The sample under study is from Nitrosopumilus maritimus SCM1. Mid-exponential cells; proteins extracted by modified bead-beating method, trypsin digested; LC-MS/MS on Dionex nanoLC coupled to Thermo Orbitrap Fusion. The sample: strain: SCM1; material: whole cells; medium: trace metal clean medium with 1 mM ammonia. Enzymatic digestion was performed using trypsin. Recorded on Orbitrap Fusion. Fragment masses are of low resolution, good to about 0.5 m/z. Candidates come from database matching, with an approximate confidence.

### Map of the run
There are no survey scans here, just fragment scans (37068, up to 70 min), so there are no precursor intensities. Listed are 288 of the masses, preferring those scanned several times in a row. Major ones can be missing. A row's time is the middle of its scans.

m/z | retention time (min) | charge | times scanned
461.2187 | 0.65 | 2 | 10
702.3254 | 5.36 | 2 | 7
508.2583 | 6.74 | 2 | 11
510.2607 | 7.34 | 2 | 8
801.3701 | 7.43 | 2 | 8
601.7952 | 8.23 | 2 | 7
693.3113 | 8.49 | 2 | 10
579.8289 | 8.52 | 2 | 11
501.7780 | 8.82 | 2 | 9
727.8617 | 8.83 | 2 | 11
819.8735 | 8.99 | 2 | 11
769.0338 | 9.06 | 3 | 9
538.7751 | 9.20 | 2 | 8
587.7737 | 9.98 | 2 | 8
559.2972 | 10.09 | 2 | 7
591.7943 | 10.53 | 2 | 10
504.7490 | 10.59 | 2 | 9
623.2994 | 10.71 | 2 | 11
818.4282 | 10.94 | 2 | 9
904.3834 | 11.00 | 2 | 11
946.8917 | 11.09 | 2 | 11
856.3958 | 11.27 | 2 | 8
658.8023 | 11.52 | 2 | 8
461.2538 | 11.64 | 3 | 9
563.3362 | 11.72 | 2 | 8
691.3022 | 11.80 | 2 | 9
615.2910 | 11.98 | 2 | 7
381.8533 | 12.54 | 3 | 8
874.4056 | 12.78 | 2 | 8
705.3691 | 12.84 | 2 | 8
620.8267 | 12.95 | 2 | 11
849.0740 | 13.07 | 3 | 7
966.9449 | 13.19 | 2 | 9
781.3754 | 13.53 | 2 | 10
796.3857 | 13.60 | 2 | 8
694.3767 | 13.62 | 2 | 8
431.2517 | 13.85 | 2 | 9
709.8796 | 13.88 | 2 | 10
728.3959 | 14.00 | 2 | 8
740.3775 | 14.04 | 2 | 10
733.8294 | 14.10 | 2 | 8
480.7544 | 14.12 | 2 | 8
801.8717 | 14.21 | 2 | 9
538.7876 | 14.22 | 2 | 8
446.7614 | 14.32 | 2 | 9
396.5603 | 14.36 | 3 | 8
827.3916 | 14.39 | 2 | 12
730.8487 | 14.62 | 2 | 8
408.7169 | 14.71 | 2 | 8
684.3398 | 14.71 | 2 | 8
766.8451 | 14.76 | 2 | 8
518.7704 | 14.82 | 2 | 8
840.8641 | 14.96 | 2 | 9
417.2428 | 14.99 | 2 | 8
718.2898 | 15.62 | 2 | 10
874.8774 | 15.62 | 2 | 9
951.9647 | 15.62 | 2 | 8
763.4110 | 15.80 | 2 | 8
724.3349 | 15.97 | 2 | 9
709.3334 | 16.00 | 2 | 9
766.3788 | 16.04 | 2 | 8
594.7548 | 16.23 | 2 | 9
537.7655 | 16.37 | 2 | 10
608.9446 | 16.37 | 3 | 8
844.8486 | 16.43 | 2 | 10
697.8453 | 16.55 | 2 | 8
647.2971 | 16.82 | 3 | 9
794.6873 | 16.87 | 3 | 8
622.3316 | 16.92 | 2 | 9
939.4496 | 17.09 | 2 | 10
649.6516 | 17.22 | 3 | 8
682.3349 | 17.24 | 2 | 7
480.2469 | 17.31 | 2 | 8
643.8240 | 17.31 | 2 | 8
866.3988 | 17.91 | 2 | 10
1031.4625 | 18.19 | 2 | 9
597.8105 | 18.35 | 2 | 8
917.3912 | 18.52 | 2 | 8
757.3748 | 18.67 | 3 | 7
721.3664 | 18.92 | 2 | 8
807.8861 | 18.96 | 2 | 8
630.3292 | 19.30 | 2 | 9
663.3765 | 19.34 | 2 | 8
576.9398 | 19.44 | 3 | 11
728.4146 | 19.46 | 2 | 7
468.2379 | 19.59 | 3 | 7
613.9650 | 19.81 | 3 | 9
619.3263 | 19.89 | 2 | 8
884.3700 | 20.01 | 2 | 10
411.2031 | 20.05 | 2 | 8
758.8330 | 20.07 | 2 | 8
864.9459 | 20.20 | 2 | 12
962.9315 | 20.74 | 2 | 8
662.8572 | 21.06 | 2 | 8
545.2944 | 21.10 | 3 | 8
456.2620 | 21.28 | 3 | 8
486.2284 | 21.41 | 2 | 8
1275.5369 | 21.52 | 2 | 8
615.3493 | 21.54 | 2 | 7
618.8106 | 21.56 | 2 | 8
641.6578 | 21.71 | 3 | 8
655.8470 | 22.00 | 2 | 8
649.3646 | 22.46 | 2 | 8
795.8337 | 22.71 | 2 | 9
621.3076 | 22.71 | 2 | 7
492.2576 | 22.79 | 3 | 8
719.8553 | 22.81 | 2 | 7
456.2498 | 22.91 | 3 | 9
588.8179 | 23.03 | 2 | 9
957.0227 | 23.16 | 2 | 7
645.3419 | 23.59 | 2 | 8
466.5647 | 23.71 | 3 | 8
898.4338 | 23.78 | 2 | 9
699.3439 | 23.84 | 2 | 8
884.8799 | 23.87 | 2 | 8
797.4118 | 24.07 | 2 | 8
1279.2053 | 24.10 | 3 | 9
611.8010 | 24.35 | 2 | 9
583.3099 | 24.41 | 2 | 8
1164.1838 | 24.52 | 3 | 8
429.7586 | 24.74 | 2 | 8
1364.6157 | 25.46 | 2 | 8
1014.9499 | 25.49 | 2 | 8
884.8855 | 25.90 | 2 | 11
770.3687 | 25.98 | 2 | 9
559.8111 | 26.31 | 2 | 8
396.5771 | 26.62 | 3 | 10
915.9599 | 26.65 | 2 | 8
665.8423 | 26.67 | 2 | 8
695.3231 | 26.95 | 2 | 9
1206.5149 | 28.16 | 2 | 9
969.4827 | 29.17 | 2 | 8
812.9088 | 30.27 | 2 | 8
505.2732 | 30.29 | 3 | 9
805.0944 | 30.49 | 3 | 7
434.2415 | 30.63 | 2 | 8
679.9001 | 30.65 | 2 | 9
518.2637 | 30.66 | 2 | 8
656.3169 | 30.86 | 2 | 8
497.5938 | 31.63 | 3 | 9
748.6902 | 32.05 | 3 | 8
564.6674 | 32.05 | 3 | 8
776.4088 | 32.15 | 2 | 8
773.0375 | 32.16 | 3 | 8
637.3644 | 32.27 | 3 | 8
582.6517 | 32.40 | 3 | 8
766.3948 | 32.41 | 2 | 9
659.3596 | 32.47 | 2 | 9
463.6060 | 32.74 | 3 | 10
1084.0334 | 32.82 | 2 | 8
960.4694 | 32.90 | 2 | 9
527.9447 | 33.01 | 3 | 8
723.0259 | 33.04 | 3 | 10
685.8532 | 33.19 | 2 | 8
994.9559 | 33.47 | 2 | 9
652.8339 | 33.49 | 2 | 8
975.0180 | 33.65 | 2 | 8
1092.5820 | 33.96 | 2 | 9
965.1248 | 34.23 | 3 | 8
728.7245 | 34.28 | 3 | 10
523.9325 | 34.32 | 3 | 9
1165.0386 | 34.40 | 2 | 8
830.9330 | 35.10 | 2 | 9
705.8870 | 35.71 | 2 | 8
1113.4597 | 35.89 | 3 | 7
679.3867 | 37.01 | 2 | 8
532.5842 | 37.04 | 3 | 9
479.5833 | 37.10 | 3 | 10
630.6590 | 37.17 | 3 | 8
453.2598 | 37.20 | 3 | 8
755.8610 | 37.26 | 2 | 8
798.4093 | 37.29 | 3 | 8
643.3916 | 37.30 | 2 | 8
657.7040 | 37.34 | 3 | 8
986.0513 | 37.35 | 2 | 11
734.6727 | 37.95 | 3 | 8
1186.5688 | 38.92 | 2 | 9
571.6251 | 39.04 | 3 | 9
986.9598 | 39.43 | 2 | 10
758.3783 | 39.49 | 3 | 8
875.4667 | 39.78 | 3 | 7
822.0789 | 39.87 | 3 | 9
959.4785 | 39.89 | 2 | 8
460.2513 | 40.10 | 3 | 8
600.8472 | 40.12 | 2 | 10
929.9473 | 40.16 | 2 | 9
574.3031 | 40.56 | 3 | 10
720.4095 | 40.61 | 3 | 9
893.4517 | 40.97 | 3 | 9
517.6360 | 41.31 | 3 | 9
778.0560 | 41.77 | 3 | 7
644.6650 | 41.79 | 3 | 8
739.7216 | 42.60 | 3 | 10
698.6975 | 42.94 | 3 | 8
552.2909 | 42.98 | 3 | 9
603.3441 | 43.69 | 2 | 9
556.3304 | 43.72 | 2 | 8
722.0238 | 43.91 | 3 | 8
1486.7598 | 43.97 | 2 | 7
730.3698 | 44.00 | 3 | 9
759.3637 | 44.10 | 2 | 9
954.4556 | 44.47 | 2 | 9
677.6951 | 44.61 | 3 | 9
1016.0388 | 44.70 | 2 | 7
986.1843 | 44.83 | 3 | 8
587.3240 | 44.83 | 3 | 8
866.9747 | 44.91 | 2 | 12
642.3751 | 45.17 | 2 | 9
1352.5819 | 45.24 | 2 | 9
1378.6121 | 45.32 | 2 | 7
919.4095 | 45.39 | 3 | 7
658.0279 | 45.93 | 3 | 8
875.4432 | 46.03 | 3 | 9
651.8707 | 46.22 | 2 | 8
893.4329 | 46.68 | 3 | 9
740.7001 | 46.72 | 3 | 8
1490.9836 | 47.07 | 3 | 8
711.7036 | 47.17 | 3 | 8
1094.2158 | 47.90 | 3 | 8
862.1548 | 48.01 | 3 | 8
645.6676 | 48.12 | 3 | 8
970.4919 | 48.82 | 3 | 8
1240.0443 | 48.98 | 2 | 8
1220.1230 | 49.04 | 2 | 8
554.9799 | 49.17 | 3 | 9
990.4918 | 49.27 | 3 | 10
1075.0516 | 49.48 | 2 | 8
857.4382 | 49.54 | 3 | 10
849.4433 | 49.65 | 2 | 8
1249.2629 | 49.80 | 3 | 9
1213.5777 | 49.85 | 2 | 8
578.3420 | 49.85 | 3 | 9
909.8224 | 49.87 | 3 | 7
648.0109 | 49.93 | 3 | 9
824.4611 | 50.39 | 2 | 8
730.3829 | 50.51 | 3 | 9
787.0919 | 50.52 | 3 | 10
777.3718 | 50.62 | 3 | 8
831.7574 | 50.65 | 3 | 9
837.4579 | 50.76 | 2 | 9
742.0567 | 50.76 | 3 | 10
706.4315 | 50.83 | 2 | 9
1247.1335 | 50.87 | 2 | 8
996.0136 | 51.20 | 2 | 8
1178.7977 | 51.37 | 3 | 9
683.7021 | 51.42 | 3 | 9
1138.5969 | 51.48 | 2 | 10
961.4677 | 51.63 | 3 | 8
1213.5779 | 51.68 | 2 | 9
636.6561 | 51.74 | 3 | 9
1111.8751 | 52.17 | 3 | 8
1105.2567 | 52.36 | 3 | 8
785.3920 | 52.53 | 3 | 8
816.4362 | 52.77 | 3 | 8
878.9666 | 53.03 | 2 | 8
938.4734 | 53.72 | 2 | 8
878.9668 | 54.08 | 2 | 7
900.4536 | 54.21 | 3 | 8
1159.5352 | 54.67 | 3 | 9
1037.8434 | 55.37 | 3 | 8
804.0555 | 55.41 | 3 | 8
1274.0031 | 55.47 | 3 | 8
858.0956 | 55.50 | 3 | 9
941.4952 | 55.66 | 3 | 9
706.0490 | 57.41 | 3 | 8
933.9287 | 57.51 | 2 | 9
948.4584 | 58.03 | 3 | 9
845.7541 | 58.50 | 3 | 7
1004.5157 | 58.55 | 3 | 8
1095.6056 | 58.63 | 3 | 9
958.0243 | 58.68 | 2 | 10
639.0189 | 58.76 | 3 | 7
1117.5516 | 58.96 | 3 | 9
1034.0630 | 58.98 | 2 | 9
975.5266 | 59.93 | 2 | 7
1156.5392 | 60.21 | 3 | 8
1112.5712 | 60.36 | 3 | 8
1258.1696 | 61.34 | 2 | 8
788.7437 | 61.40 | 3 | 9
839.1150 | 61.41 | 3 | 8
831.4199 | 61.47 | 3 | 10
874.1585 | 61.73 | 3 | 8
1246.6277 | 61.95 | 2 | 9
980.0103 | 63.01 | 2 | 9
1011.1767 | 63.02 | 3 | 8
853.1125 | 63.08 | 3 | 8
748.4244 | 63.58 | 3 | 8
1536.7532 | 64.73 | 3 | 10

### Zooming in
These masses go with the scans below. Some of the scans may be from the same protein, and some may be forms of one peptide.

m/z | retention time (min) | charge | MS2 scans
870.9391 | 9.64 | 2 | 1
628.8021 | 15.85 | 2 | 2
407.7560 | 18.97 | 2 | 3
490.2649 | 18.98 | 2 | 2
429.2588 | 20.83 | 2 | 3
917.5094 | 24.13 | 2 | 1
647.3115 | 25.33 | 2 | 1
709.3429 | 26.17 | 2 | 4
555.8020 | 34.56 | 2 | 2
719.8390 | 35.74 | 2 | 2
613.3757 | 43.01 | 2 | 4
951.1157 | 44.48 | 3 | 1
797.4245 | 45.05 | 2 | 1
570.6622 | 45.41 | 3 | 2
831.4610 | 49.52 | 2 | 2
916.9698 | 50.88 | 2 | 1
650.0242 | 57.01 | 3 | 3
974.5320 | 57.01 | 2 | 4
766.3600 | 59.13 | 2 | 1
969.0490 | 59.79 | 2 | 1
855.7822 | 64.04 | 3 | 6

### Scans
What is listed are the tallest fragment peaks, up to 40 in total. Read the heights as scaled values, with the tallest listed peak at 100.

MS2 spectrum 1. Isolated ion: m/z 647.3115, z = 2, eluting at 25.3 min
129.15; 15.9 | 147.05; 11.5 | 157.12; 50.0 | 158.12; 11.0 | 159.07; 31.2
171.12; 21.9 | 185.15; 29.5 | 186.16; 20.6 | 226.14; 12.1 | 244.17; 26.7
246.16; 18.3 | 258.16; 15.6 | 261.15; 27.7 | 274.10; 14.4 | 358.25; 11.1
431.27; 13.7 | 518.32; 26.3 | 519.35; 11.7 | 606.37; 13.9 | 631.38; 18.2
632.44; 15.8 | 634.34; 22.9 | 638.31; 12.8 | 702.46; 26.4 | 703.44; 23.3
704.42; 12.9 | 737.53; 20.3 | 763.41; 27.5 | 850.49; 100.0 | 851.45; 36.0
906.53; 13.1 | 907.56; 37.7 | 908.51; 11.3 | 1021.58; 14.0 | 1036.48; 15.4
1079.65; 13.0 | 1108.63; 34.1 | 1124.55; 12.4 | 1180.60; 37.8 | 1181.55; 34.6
Annotated peaks: 147.05 y1; 244.17 y2; 358.25 y3; 634.34 y5; 763.41 y6; 850.49 y7; 1036.48 y8; 1180.60 y10; 171.12 b2; 258.16 b3; 129.15 y1-H2O; 226.14 y2-H2O; 638.31 precursor-H2O 2+; 159.07 W immonium; 851.45 y7 13C; 1181.55 y10 13C
Ranked matches: {"IGSWSEFENPK": "almost certain, 99%"}

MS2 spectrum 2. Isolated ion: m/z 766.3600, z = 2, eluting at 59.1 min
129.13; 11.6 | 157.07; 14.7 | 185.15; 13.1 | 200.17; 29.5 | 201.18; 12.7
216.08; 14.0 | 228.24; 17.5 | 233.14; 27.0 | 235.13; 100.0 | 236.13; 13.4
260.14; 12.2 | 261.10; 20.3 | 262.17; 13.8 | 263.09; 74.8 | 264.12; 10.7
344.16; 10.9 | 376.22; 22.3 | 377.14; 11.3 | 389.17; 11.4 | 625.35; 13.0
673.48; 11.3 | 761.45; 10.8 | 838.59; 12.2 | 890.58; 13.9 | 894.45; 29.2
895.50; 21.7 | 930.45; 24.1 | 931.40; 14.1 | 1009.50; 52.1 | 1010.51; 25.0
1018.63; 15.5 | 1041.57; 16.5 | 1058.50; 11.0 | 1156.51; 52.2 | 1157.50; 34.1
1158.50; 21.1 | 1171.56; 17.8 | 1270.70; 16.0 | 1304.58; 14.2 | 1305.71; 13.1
Annotated peaks: 260.14 y2; 389.17 y3; 894.45 y7; 1009.50 y8; 1156.51 y9; 263.09 b2; 376.22 b3; 129.13 y1-H2O; 235.13 a2; 1010.51 y8 13C; 1157.50 y9 13C
Ranked matches: {"DFLFDGWFDEIK": "almost certain, 99%"}

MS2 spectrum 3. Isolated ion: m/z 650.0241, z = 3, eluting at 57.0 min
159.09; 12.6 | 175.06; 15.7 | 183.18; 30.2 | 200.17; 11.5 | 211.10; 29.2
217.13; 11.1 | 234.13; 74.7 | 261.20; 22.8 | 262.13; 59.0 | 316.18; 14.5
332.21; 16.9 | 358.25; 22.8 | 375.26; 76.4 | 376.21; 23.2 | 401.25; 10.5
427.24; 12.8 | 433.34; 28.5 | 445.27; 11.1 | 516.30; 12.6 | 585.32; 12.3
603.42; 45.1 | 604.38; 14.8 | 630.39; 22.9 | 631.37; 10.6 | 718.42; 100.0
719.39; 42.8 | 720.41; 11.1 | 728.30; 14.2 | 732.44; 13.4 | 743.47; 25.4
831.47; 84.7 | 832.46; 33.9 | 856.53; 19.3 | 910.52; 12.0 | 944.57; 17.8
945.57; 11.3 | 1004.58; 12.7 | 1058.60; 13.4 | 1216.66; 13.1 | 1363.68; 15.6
Annotated peaks: 261.20 y2; 332.21 y3; 433.34 y4; 217.13 y4 2+; 603.42 y6; 718.42 y7; 831.47 y8; 944.57 y9; 1058.60 y10; 1216.66 y12; 1363.68 y13; 262.13 b2; 375.26 b3; 732.44 b6; 1004.58 b9; 358.25 b3-NH3; 234.13 a2; 585.32 b5 or y6-H2O; 376.21 b3 13C; 604.38 y6 13C; 719.39 y7 13C; 832.46 y8 13C; 945.57 y9 13C
Ranked matches: {"NFLPIFSANLIDGLTANK": "almost certain, 99%"}

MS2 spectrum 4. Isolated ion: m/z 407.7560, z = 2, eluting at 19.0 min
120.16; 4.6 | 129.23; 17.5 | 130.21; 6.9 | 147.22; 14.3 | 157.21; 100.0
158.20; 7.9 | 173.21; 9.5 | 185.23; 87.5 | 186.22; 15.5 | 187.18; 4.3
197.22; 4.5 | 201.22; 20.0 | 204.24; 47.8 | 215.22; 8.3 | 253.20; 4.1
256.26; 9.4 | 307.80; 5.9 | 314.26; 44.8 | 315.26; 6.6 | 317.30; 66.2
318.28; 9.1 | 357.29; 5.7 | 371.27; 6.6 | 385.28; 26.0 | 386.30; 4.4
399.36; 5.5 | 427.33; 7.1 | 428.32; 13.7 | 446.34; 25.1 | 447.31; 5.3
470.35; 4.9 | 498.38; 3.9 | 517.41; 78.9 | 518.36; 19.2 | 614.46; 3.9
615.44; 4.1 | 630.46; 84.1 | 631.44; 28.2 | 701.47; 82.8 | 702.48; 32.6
Annotated peaks: 147.22 y1; 204.24 y2; 317.30 y3; 446.34 y4; 517.41 y5; 630.46 y6; 701.47 y7; 185.23 b2; 498.38 b5; 129.23 y1-H2O; 428.32 y4-H2O; 157.21 a2; 470.35 a5; 447.31 y4 13C; 518.36 y5 13C; 631.44 y6 13C; 702.48 y7 13C
Ranked matches: {"IAIAELGK": "almost certain, 99%"}

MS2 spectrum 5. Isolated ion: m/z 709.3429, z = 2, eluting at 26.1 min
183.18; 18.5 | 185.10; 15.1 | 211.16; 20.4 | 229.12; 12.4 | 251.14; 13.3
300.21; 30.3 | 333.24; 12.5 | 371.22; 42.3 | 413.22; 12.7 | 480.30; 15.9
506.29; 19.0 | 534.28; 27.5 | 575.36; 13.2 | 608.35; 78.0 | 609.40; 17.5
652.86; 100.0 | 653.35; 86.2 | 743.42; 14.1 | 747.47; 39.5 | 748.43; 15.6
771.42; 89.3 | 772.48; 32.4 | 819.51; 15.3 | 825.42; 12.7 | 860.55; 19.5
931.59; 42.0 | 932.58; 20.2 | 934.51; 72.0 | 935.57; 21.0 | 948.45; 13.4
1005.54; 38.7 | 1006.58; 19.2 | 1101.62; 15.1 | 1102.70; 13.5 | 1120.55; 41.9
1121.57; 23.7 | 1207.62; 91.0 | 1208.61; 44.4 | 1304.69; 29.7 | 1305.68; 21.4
Annotated peaks: 333.24 y3; 480.30 y4; 608.35 y6; 771.42 y7; 934.51 y8; 1005.54 y9; 1120.55 y10; 1207.62 y11; 1304.69 y12; 652.86 y12 2+; 211.16 b2; 413.22 b4; 534.28 y5-NH3; 183.18 a2; 609.40 y6 13C; 772.48 y7 13C; 935.57 y8 13C; 1006.58 y9 13C; 1121.57 y10 13C; 1208.61 y11 13C; 1305.68 y12 13C
Ranked matches: {"IPSDAYYGAFTGR": "almost certain, 99%"}

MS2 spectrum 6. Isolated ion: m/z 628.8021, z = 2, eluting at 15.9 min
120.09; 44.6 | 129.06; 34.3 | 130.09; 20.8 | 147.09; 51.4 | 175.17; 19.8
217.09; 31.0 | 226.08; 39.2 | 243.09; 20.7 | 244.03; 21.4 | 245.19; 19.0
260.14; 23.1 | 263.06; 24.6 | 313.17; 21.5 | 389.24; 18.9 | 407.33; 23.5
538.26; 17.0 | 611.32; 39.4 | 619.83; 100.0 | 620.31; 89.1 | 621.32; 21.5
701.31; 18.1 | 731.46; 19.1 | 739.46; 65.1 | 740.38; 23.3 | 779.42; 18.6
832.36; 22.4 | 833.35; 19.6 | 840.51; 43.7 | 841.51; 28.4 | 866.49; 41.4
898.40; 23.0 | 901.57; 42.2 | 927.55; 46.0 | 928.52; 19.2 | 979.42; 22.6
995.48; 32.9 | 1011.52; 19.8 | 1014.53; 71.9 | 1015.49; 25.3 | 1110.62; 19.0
Annotated peaks: 147.09 y1; 260.14 y2; 407.33 y3; 538.26 y4; 739.46 y6; 840.51 y7; 927.55 y8; 1014.53 y9; 243.09 b2; 226.08 b2-NH3; 313.17 b3-NH3; 701.31 b7-H2O; 832.36 b8-H2O; 979.42 b9-H2O; 389.24 a4; 1110.62 b10 or y10-H2O; 619.83 precursor-H2O 2+; 120.09 F immonium; 740.38 y6 13C; 841.51 y7 13C; 928.52 y8 13C; 1015.49 y9 13C
Ranked matches: {"QNSSTSNMFIK": "almost certain, 99%"}

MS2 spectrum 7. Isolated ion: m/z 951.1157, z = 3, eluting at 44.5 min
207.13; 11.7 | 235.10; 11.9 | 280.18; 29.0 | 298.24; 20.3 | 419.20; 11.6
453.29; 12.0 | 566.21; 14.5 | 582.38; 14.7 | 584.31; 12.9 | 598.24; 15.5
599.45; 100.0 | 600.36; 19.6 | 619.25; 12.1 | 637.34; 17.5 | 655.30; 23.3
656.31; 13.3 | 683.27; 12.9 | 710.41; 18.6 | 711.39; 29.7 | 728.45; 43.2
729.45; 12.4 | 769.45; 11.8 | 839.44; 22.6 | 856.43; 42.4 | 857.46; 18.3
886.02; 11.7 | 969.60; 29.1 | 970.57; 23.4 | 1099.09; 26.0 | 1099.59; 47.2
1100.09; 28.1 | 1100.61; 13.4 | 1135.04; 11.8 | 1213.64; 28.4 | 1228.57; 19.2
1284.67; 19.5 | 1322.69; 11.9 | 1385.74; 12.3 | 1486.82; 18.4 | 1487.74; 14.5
Annotated peaks: 599.45 y5; 728.45 y6; 856.43 y7; 969.60 y8; 1213.64 y10; 1284.67 y11; 1385.74 y12; 1486.82 y13; 1099.09 y19 2+; 1135.04 y20 2+; 235.10 b2; 584.31 b5; 655.30 b6; 683.27 b12 2+; 582.38 y5-NH3; 710.41 y6-H2O; 711.39 y6-NH3; 839.44 y7-NH3; 419.20 b4-H2O; 566.21 b5-H2O; 637.34 b6-H2O; 207.13 a2; 600.36 y5 13C; 729.45 y6 13C; 857.46 y7 13C; 1487.74 y13 13C
Ranked matches: {"SFDSFAPC[Carbamidomethyl]GPWITTADEIQEPQNLK": "almost certain, 99%"}

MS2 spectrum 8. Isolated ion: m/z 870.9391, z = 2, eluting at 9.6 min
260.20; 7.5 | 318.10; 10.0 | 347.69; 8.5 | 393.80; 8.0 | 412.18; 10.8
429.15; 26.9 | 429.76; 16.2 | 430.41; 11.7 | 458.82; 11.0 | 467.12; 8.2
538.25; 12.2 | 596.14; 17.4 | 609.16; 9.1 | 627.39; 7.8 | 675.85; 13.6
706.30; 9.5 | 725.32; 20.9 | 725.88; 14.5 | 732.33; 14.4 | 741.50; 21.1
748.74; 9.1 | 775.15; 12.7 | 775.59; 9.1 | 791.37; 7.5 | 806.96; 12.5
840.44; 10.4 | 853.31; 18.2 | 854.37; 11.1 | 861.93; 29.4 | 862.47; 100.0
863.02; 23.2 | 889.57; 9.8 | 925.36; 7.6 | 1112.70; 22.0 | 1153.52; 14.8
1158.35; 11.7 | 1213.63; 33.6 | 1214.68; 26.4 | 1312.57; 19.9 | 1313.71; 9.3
Annotated peaks: 260.20 y2; 840.44 y7; 1112.70 y10; 1213.63 y11; 1312.57 y12; 725.32 y13 2+; 806.96 y14 2+; 429.15 b3; 741.50 b13 2+; 412.18 b3-NH3; 861.93 precursor-H2O 2+; 1214.68 y11 13C; 1313.71 y12 13C
Ranked matches: {"QYHVTGNTSHENLIK": "almost certain, 99%"}

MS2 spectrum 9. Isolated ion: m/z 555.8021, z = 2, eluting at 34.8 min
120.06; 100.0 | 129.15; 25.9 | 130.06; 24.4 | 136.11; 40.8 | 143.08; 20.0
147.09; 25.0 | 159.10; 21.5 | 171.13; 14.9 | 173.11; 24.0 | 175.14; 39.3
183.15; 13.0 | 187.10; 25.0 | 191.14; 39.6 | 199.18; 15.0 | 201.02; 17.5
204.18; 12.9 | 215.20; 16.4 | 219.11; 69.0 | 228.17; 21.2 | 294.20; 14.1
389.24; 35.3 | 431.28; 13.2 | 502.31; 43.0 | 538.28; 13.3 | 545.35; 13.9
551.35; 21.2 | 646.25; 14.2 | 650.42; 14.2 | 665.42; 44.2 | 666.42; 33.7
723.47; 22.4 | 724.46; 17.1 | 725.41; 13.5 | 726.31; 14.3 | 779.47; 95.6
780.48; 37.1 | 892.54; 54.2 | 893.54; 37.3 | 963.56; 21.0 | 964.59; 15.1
Annotated peaks: 175.14 y1; 389.24 y3; 502.31 y4; 665.42 y5; 779.47 y6; 892.54 y7; 963.56 y8; 219.11 b2; 191.14 a2; 136.11 Y immonium; 780.48 y6 13C; 893.54 y7 13C; 964.59 y8 13C
Ranked matches: {"FALNYLVDR": "almost certain, 99%"}

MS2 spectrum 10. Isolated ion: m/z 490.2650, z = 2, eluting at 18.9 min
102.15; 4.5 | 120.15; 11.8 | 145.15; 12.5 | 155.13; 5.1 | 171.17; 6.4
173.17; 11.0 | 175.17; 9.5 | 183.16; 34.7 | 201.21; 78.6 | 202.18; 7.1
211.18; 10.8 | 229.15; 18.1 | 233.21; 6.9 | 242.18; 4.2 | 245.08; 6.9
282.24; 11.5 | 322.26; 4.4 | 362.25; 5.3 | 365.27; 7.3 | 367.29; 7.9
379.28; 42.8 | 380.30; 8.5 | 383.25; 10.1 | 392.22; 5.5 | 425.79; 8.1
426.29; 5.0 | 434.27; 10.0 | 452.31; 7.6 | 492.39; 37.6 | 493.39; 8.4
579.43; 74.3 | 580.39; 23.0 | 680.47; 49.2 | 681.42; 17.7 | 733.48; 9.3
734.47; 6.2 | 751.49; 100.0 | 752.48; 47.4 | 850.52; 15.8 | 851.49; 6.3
Annotated peaks: 175.17 y1; 322.26 y2; 379.28 y3; 492.39 y4; 579.43 y5; 680.47 y6; 751.49 y7; 850.52 y8; 425.79 y8 2+; 229.15 b2; 362.25 y3-NH3; 733.48 y7-H2O; 367.29 y7-H2O 2+; 211.18 b2-H2O; 282.24 b3-H2O; 383.25 b4-H2O; 102.15 a1; 201.21 a2; 120.15 F immonium; 380.30 y3 13C; 493.39 y4 13C; 580.39 y5 13C; 681.42 y6 13C; 752.48 y7 13C; 851.49 y8 13C
Ranked matches: {"EVATSLGFR": "almost certain, 99%"}

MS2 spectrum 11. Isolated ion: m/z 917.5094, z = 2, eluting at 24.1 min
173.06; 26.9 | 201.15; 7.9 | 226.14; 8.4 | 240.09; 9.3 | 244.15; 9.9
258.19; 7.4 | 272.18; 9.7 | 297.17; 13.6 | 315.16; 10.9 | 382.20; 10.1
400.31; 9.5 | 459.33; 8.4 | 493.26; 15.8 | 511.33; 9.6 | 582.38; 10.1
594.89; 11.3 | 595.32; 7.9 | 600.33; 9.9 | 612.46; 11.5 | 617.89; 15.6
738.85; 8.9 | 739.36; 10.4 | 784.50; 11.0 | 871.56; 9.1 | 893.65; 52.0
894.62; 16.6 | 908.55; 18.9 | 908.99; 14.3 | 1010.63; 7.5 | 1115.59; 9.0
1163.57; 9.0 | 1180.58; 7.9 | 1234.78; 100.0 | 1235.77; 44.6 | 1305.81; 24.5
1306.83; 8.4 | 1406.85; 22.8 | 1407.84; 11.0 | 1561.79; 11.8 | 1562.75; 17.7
Annotated peaks: 272.18 y2; 400.31 y3; 612.46 y5; 893.65 y8; 1234.78 y11; 617.89 y11 2+; 1305.81 y12; 1406.85 y13; 258.19 b2; 315.16 b3; 600.33 b6; 1562.75 b15; 382.20 y3-H2O; 595.32 y5-NH3; 240.09 b2-H2O; 297.17 b3-H2O; 511.33 b5-H2O; 582.38 b6-H2O; 1010.63 a10; 908.55 precursor-H2O 2+; 894.62 y8 13C; 1235.77 y11 13C; 1306.83 y12 13C; 1407.84 y13 13C
Ranked matches: {"EQGLTAPEDPAIVIKPR": "almost certain, 99%"}

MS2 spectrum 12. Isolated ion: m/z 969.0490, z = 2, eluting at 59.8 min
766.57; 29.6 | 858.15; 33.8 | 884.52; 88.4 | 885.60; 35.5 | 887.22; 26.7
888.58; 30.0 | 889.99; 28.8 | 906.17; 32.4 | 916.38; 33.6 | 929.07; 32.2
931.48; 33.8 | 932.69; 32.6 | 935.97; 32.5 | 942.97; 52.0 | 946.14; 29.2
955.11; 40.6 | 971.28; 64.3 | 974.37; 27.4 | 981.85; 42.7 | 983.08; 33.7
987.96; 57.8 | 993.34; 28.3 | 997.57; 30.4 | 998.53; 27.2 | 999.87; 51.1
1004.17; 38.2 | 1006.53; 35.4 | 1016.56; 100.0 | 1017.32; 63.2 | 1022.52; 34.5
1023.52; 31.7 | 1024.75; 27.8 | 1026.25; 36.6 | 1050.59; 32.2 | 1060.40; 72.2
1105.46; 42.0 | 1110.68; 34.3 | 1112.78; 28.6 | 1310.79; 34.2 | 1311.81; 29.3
Annotated peaks: 884.52 y8; 997.57 y9; 1110.68 y10; 1310.79 y12; 885.60 y8 13C; 1311.81 y12 13C
Ranked matches: {"NVNWLSLIIPNDANLIK": "highly likely, 90%"}

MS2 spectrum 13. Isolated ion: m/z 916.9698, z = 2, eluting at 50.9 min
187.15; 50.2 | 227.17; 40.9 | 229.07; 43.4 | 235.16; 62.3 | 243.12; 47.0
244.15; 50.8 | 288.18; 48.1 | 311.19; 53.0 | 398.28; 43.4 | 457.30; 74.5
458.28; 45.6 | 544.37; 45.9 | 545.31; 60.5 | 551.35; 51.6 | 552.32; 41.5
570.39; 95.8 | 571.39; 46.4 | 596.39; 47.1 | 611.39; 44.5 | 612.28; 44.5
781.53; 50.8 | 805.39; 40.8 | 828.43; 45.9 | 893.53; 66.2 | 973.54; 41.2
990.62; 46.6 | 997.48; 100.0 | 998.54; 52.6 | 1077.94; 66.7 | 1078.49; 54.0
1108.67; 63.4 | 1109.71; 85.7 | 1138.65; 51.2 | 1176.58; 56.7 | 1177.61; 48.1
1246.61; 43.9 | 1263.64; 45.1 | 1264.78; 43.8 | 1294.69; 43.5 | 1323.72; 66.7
Annotated peaks: 1263.64 y11; 570.39 b6; 893.53 b9; 571.39 b6 13C; 1264.78 y11 13C
Ranked matches: {"LGISAQPLLENSLDDFT": "about even, 60%"}

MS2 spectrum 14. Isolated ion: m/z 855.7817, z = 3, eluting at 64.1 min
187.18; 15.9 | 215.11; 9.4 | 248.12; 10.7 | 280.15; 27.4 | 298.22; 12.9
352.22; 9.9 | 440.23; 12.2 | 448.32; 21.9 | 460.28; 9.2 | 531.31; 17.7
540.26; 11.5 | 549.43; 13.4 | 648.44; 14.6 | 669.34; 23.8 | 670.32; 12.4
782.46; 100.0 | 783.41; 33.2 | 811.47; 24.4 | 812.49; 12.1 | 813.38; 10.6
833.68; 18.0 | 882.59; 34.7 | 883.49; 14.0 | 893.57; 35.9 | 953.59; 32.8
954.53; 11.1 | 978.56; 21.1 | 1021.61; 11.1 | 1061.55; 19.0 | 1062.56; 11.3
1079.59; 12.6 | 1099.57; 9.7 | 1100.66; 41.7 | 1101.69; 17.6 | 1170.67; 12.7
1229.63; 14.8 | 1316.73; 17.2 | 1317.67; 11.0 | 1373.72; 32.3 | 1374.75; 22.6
Annotated peaks: 248.12 y2; 448.32 y4; 549.43 y5; 648.44 y6; 811.47 y7; 882.59 y8; 953.59 y9; 1100.66 y10; 1229.63 y11; 1316.73 y12; 1373.72 y13; 352.22 b3; 669.34 b6; 782.46 b7; 440.23 b8 2+; 978.56 b9; 1079.59 b10; 540.26 b10 2+; 531.31 y5-H2O; 1061.55 b10-H2O; 833.68 b16-H2O 2+; 670.32 b6 13C; 783.41 b7 13C; 812.49 y7 13C; 883.49 y8 13C; 954.53 y9 13C; 1062.56 b10-H2O 13C; 1101.69 y10 13C; 1317.67 y12 13C; 1374.75 y13 13C
Ranked matches: {"THLMDALPVTLGSEFAAYVTSITK": "almost certain, 99%"}

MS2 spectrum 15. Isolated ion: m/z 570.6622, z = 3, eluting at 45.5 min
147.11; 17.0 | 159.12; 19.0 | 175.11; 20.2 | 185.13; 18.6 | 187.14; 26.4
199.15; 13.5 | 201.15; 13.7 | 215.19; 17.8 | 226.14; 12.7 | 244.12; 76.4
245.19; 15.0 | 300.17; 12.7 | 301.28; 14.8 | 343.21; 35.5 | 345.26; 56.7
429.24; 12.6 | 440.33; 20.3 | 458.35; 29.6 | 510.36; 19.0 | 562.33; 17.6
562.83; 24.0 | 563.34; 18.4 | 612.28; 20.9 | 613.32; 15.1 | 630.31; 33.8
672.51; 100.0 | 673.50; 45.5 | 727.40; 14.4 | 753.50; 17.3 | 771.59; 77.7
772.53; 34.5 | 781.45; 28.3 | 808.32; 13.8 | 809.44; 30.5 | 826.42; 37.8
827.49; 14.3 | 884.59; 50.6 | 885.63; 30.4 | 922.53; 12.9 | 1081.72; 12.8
Annotated peaks: 147.11 y1; 244.12 y2; 345.26 y3; 458.35 y4; 672.51 y6; 771.59 y7; 884.59 y8; 187.14 b2; 300.17 b3; 429.24 b4; 215.19 b4 2+; 630.31 b6; 727.40 b7; 826.42 b8; 226.14 y2-H2O; 440.33 y4-H2O; 612.28 b6-H2O; 922.53 b9-NH3; 159.12 a2; 753.50 y7-H2O or y14-H2O 2+; 673.50 y6 13C; 772.53 y7 13C; 827.49 b8 13C; 885.63 y8 13C
Ranked matches: {"ADIENSPVIVTLLTPK": "almost certain, 99%"}

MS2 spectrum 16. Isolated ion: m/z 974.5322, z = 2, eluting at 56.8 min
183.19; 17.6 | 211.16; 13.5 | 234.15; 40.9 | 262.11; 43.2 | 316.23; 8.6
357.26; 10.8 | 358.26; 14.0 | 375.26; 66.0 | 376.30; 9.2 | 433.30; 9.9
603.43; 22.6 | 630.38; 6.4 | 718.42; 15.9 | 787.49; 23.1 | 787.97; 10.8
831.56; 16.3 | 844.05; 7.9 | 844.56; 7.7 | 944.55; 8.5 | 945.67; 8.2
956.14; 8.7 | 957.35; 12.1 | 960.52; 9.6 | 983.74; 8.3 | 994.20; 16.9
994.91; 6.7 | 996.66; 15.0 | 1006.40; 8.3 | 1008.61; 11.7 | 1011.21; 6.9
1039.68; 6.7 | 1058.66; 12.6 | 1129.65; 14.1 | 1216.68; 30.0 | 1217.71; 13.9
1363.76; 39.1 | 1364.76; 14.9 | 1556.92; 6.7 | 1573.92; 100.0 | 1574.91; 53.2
Same neutral mass as scan 3, at another charge and at about the same time. The peaks in common include that scan's y4, y6, y7, y8, y9, y10, y12 and y13.
Annotated peaks: 433.30 y4; 603.43 y6; 718.42 y7; 831.56 y8; 944.55 y9; 1058.66 y10; 1129.65 y11; 1216.68 y12; 1363.76 y13; 1573.92 y15; 787.49 y15 2+; 844.05 y16 2+; 262.11 b2; 375.26 b3; 1556.92 y15-NH3; 357.26 b3-H2O; 358.26 b3-NH3; 234.15 a2; 376.30 b3 13C; 1217.71 y12 13C; 1364.76 y13 13C; 1574.91 y15 13C
Ranked matches: {"NFLPIFSANLIDGLTANK": "almost certain, 99%"}

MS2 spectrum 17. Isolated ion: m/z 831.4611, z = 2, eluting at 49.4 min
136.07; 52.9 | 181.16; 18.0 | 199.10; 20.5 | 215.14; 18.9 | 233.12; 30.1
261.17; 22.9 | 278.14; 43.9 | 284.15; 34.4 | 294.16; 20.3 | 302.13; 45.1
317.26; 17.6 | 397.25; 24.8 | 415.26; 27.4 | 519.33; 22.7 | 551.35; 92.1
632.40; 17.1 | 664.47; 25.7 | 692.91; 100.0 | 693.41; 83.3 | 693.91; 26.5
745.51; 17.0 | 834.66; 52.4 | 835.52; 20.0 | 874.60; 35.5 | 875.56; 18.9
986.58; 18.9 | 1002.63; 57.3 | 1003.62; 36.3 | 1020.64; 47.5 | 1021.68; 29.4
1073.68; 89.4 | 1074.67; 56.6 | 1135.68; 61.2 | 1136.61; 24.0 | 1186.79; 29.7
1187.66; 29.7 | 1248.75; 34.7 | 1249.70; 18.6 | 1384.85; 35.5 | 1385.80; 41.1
Annotated peaks: 519.33 y5; 632.40 y6; 745.51 y7; 874.60 y8; 1002.63 y9; 1073.68 y10; 1186.79 y11; 1384.85 y13; 692.91 y13 2+; 278.14 b2; 261.17 b2-NH3; 875.56 y8 13C; 1003.62 y9 13C; 1074.67 y10 13C
Ranked matches: {"YNPTLAQEIITSALK": "almost certain, 99%"}

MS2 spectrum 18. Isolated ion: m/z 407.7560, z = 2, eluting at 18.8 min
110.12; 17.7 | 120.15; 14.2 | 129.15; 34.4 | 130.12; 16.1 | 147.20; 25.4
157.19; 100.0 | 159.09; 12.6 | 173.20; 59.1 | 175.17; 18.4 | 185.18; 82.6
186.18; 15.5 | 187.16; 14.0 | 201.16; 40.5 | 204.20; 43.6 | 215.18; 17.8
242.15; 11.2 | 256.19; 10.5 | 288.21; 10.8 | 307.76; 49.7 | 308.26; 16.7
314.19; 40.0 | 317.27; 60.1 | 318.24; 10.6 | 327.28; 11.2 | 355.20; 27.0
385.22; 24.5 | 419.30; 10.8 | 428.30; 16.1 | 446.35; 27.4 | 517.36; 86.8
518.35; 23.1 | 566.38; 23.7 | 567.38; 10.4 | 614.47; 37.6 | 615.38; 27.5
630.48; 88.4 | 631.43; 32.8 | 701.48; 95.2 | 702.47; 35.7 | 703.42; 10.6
The same precursor as scan 4 and at about the same time. Recurring here: scan 4's b2, y1, y2, y3, y4, y5, y6 and y7.
Annotated peaks: 147.20 y1; 204.20 y2; 317.27 y3; 446.35 y4; 517.36 y5; 630.48 y6; 701.48 y7; 185.18 b2; 129.15 y1-H2O; 428.30 y4-H2O; 157.19 a2; 518.35 y5 13C; 631.43 y6 13C; 702.47 y7 13C
Ranked matches: {"IAIAELGK": "almost certain, 99%"}

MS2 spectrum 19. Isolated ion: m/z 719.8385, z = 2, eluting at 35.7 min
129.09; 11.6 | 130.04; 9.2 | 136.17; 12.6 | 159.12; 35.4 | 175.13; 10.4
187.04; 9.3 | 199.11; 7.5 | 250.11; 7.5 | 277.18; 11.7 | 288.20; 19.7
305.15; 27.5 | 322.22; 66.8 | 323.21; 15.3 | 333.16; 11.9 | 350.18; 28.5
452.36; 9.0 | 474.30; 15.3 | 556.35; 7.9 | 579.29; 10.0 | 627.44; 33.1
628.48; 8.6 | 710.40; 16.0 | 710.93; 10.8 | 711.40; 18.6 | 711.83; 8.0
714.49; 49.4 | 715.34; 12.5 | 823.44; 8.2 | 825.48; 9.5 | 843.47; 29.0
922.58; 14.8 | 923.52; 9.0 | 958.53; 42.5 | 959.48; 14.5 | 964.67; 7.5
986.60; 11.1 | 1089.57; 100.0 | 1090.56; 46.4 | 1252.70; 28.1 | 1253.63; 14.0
Annotated peaks: 175.13 y1; 288.20 y2; 627.44 y5; 714.49 y6; 843.47 y7; 958.53 y8; 1089.57 y9; 1252.70 y10; 350.18 b2; 825.48 y7-H2O; 333.16 b2-NH3; 322.22 a2; 710.93 precursor-H2O 2+; 136.17 Y immonium; 628.48 y5 13C; 715.34 y6 13C; 959.48 y8 13C; 1090.56 y9 13C; 1253.63 y10 13C
Ranked matches: {"WYMDESPIEIR": "almost certain, 99%"}

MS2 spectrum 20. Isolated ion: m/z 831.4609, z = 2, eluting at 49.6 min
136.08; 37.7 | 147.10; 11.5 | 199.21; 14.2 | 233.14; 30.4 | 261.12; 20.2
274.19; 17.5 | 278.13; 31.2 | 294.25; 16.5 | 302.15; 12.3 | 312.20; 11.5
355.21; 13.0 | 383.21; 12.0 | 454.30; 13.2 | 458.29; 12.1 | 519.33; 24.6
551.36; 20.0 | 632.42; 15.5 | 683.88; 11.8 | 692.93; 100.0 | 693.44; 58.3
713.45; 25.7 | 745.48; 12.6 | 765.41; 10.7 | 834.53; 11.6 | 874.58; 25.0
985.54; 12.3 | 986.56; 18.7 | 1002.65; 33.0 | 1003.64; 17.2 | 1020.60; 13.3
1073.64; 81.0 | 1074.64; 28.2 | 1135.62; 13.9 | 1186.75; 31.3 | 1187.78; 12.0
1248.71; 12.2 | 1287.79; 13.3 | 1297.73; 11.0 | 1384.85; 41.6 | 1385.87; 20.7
The same precursor as scan 17 and at about the same time. Recurring here: that scan's y6, y7, y8, y9, y10, y11, y13 and y13 2+.
Annotated peaks: 147.10 y1; 519.33 y5; 632.42 y6; 745.48 y7; 874.58 y8; 1002.65 y9; 1073.64 y10; 1186.75 y11; 1287.79 y12; 1384.85 y13; 692.93 y13 2+; 278.13 b2; 985.54 y9-NH3; 261.12 b2-NH3; 458.29 b4-H2O; 1003.64 y9 13C; 1074.64 y10 13C; 1187.78 y11 13C; 1385.87 y13 13C
Ranked matches: {"YNPTLAQEIITSALK": "almost certain, 99%"}

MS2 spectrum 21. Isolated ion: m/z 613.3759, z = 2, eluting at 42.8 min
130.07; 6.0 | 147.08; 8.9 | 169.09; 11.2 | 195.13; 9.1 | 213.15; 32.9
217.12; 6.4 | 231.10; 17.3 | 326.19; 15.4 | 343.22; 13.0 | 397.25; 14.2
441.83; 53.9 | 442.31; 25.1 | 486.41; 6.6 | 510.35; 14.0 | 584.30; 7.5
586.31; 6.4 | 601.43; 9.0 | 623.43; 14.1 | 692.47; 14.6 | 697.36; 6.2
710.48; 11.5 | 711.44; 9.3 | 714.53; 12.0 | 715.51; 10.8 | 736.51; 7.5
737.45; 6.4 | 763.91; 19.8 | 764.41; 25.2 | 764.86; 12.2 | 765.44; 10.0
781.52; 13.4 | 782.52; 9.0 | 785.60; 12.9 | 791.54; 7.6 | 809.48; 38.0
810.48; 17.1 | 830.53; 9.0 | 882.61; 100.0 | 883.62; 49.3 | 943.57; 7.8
Annotated peaks: 147.08 y1; 486.41 y4; 601.43 y5; 714.53 y6; 785.60 y7; 882.61 y8; 441.83 y8 2+; 231.10 b2; 130.07 y1-NH3; 584.30 y5-NH3; 697.36 y6-NH3; 213.15 b2-H2O; 326.19 b3-H2O; 883.62 y8 13C
Ranked matches: {"ETIPAIDILIK": "almost certain, 99%"}

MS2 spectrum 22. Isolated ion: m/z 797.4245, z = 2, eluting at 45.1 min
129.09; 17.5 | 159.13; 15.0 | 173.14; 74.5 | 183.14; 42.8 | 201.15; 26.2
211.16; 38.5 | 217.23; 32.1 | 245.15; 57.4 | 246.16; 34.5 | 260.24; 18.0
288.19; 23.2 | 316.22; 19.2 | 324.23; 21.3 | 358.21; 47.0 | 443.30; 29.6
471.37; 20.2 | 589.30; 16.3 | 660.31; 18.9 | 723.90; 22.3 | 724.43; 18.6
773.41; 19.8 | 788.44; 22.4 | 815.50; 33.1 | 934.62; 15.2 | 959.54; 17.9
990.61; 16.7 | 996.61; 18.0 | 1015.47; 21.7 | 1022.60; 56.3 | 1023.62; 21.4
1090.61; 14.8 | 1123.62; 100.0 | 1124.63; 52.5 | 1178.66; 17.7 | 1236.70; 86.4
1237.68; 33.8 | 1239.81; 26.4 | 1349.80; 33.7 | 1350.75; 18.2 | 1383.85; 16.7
Annotated peaks: 260.24 y2; 1022.60 y9; 1123.62 y10; 1236.70 y11; 1349.80 y12; 723.90 y13 2+; 245.15 b2; 358.21 b3; 471.37 b4; 129.09 y1-H2O; 217.23 a2; 443.30 y4-NH3 or a4; 788.44 precursor-H2O 2+; 1023.62 y9 13C; 1124.63 y10 13C; 1237.68 y11 13C; 1350.75 y12 13C
Ranked matches: {"FPIITGMEMNSIIK": "highly likely, 90%"}

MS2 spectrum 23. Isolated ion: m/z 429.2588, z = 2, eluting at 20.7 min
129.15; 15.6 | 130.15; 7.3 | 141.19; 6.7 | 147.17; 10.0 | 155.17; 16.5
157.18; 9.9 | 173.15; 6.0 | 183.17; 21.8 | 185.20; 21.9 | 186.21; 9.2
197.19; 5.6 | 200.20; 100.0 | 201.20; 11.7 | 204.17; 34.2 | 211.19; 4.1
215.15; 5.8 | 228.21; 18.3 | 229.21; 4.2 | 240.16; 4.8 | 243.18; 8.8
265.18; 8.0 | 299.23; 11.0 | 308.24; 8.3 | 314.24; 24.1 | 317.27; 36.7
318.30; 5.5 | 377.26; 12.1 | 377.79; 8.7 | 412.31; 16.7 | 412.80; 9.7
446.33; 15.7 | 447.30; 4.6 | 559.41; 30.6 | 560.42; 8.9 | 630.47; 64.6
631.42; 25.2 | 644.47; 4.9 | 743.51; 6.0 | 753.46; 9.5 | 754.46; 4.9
Annotated peaks: 147.17 y1; 204.17 y2; 317.27 y3; 446.33 y4; 559.41 y5; 630.47 y6; 743.51 y7; 228.21 b2; 299.23 b3; 412.31 b4; 129.15 y1-H2O; 211.19 b2-NH3; 200.20 a2; 447.30 y4 13C; 560.42 y5 13C; 631.42 y6 13C
Ranked matches: {"NLALEIGK": "almost certain, 99%"}

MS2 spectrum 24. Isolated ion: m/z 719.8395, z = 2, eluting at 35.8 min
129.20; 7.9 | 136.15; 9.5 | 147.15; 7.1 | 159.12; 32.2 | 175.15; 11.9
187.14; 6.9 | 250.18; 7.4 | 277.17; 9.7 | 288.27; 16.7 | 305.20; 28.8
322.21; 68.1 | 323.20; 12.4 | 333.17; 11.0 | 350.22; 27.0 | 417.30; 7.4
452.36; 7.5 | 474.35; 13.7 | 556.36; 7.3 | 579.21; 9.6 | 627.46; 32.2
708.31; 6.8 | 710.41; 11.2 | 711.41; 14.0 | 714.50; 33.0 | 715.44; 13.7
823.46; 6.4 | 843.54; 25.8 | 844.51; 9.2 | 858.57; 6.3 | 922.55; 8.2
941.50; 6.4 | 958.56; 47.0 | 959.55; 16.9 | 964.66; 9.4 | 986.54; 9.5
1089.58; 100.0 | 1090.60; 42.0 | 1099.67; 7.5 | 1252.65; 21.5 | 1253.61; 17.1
The same precursor as scan 19 and at about the same time. Shared peaks include scan 19's y1, y2, y5, y6, y7, y8, y9 and y10.
Annotated peaks: 175.15 y1; 288.27 y2; 417.30 y3; 627.46 y5; 714.50 y6; 843.54 y7; 958.56 y8; 1089.58 y9; 1252.65 y10; 350.22 b2; 305.20 y5-H2O 2+; 941.50 y8-NH3; 333.17 b2-NH3; 579.21 b4-NH3; 708.31 b5-NH3; 322.21 a2; 136.15 Y immonium; 715.44 y6 13C; 844.51 y7 13C; 959.55 y8 13C; 1090.60 y9 13C; 1253.61 y10 13C
Ranked matches: {"WYMDESPIEIR": "almost certain, 99%"}

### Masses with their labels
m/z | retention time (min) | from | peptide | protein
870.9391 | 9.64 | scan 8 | QYHVTGNTSHENLIK | Fumarate lyase (A9A1H7)
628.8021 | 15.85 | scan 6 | QNSSTSNMFIK | 5-carboxymethyl-2-hydroxymuconate Delta-isomerase (A9A422)
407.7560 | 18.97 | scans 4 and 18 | IAIAELGK | Fumarate lyase (A9A1H7)
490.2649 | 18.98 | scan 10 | EVATSLGFR | Ribosomal protein S14 (A9A5I1)
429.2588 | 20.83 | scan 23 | NLALEIGK | Fumarate lyase (A9A1H7)
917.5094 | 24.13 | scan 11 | EQGLTAPEDPAIVIKPR | 5-carboxymethyl-2-hydroxymuconate Delta-isomerase (A9A422)
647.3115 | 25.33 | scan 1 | IGSWSEFENPK | Solute binding protein-like protein (A9A385)
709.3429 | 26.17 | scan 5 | IPSDAYYGAFTGR | Fumarate lyase (A9A1H7)
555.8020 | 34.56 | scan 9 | FALNYLVDR | Solute binding protein-like protein (A9A385)
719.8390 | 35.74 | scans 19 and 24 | WYMDESPIEIR | Solute binding protein-like protein (A9A385)
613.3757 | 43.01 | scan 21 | ETIPAIDILIK | Fumarate lyase (A9A1H7)
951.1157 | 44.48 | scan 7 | SFDSFAPC[Carbamidomethyl]GPWITTADEIQEPQNLK | 5-carboxymethyl-2-hydroxymuconate Delta-isomerase (A9A422)
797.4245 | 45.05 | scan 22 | FPIITGMEMNSIIK | Solute binding protein-like protein (A9A385)
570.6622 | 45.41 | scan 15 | ADIENSPVIVTLLTPK | Fumarate lyase (A9A1H7)
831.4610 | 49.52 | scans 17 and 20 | YNPTLAQEIITSALK | Solute binding protein-like protein (A9A385)
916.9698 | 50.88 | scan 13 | LGISAQPLLENSLDDFT (uncertain) | Zn-dependent metallo-hydrolase RNA specificity domain-containing protein (A9A4N1), if the peptide is right
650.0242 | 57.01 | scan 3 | NFLPIFSANLIDGLTANK | Fumarate lyase (A9A1H7)
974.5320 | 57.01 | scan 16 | NFLPIFSANLIDGLTANK | Fumarate lyase (A9A1H7)
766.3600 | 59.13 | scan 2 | DFLFDGWFDEIK | 5-carboxymethyl-2-hydroxymuconate Delta-isomerase (A9A422)
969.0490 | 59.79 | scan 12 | NVNWLSLIIPNDANLIK | Solute binding protein-like protein (A9A385)
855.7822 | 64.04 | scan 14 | THLMDALPVTLGSEFAAYVTSITK | Fumarate lyase (A9A1H7)

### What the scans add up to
- Scans 1, 9, 12, 17, 19, 20, 22 and 24: 6 peptides of Solute binding protein-like protein (Nmar_0618, A9A385). These scans cover residues 105-113, 153-167, 178-188, 575-591 and 667-691 of its 820 residues.
- Scans 2, 6, 7 and 11: 4 peptides of 5-carboxymethyl-2-hydroxymuconate Delta-isomerase (Nmar_0310, A9A422). These scans cover residues 42-53, 93-109, 180-204 and 215-225 of its 289 residues.
- Scans 3, 4, 5, 8, 14, 15, 16, 18, 21 and 23: 8 peptides of Fumarate lyase (Nmar_1260, A9A1H7). These scans cover residues 15-27, 31-45, 157-167, 185-208, 243-250, 281-288, 376-393 and 398-413 of its 453 residues.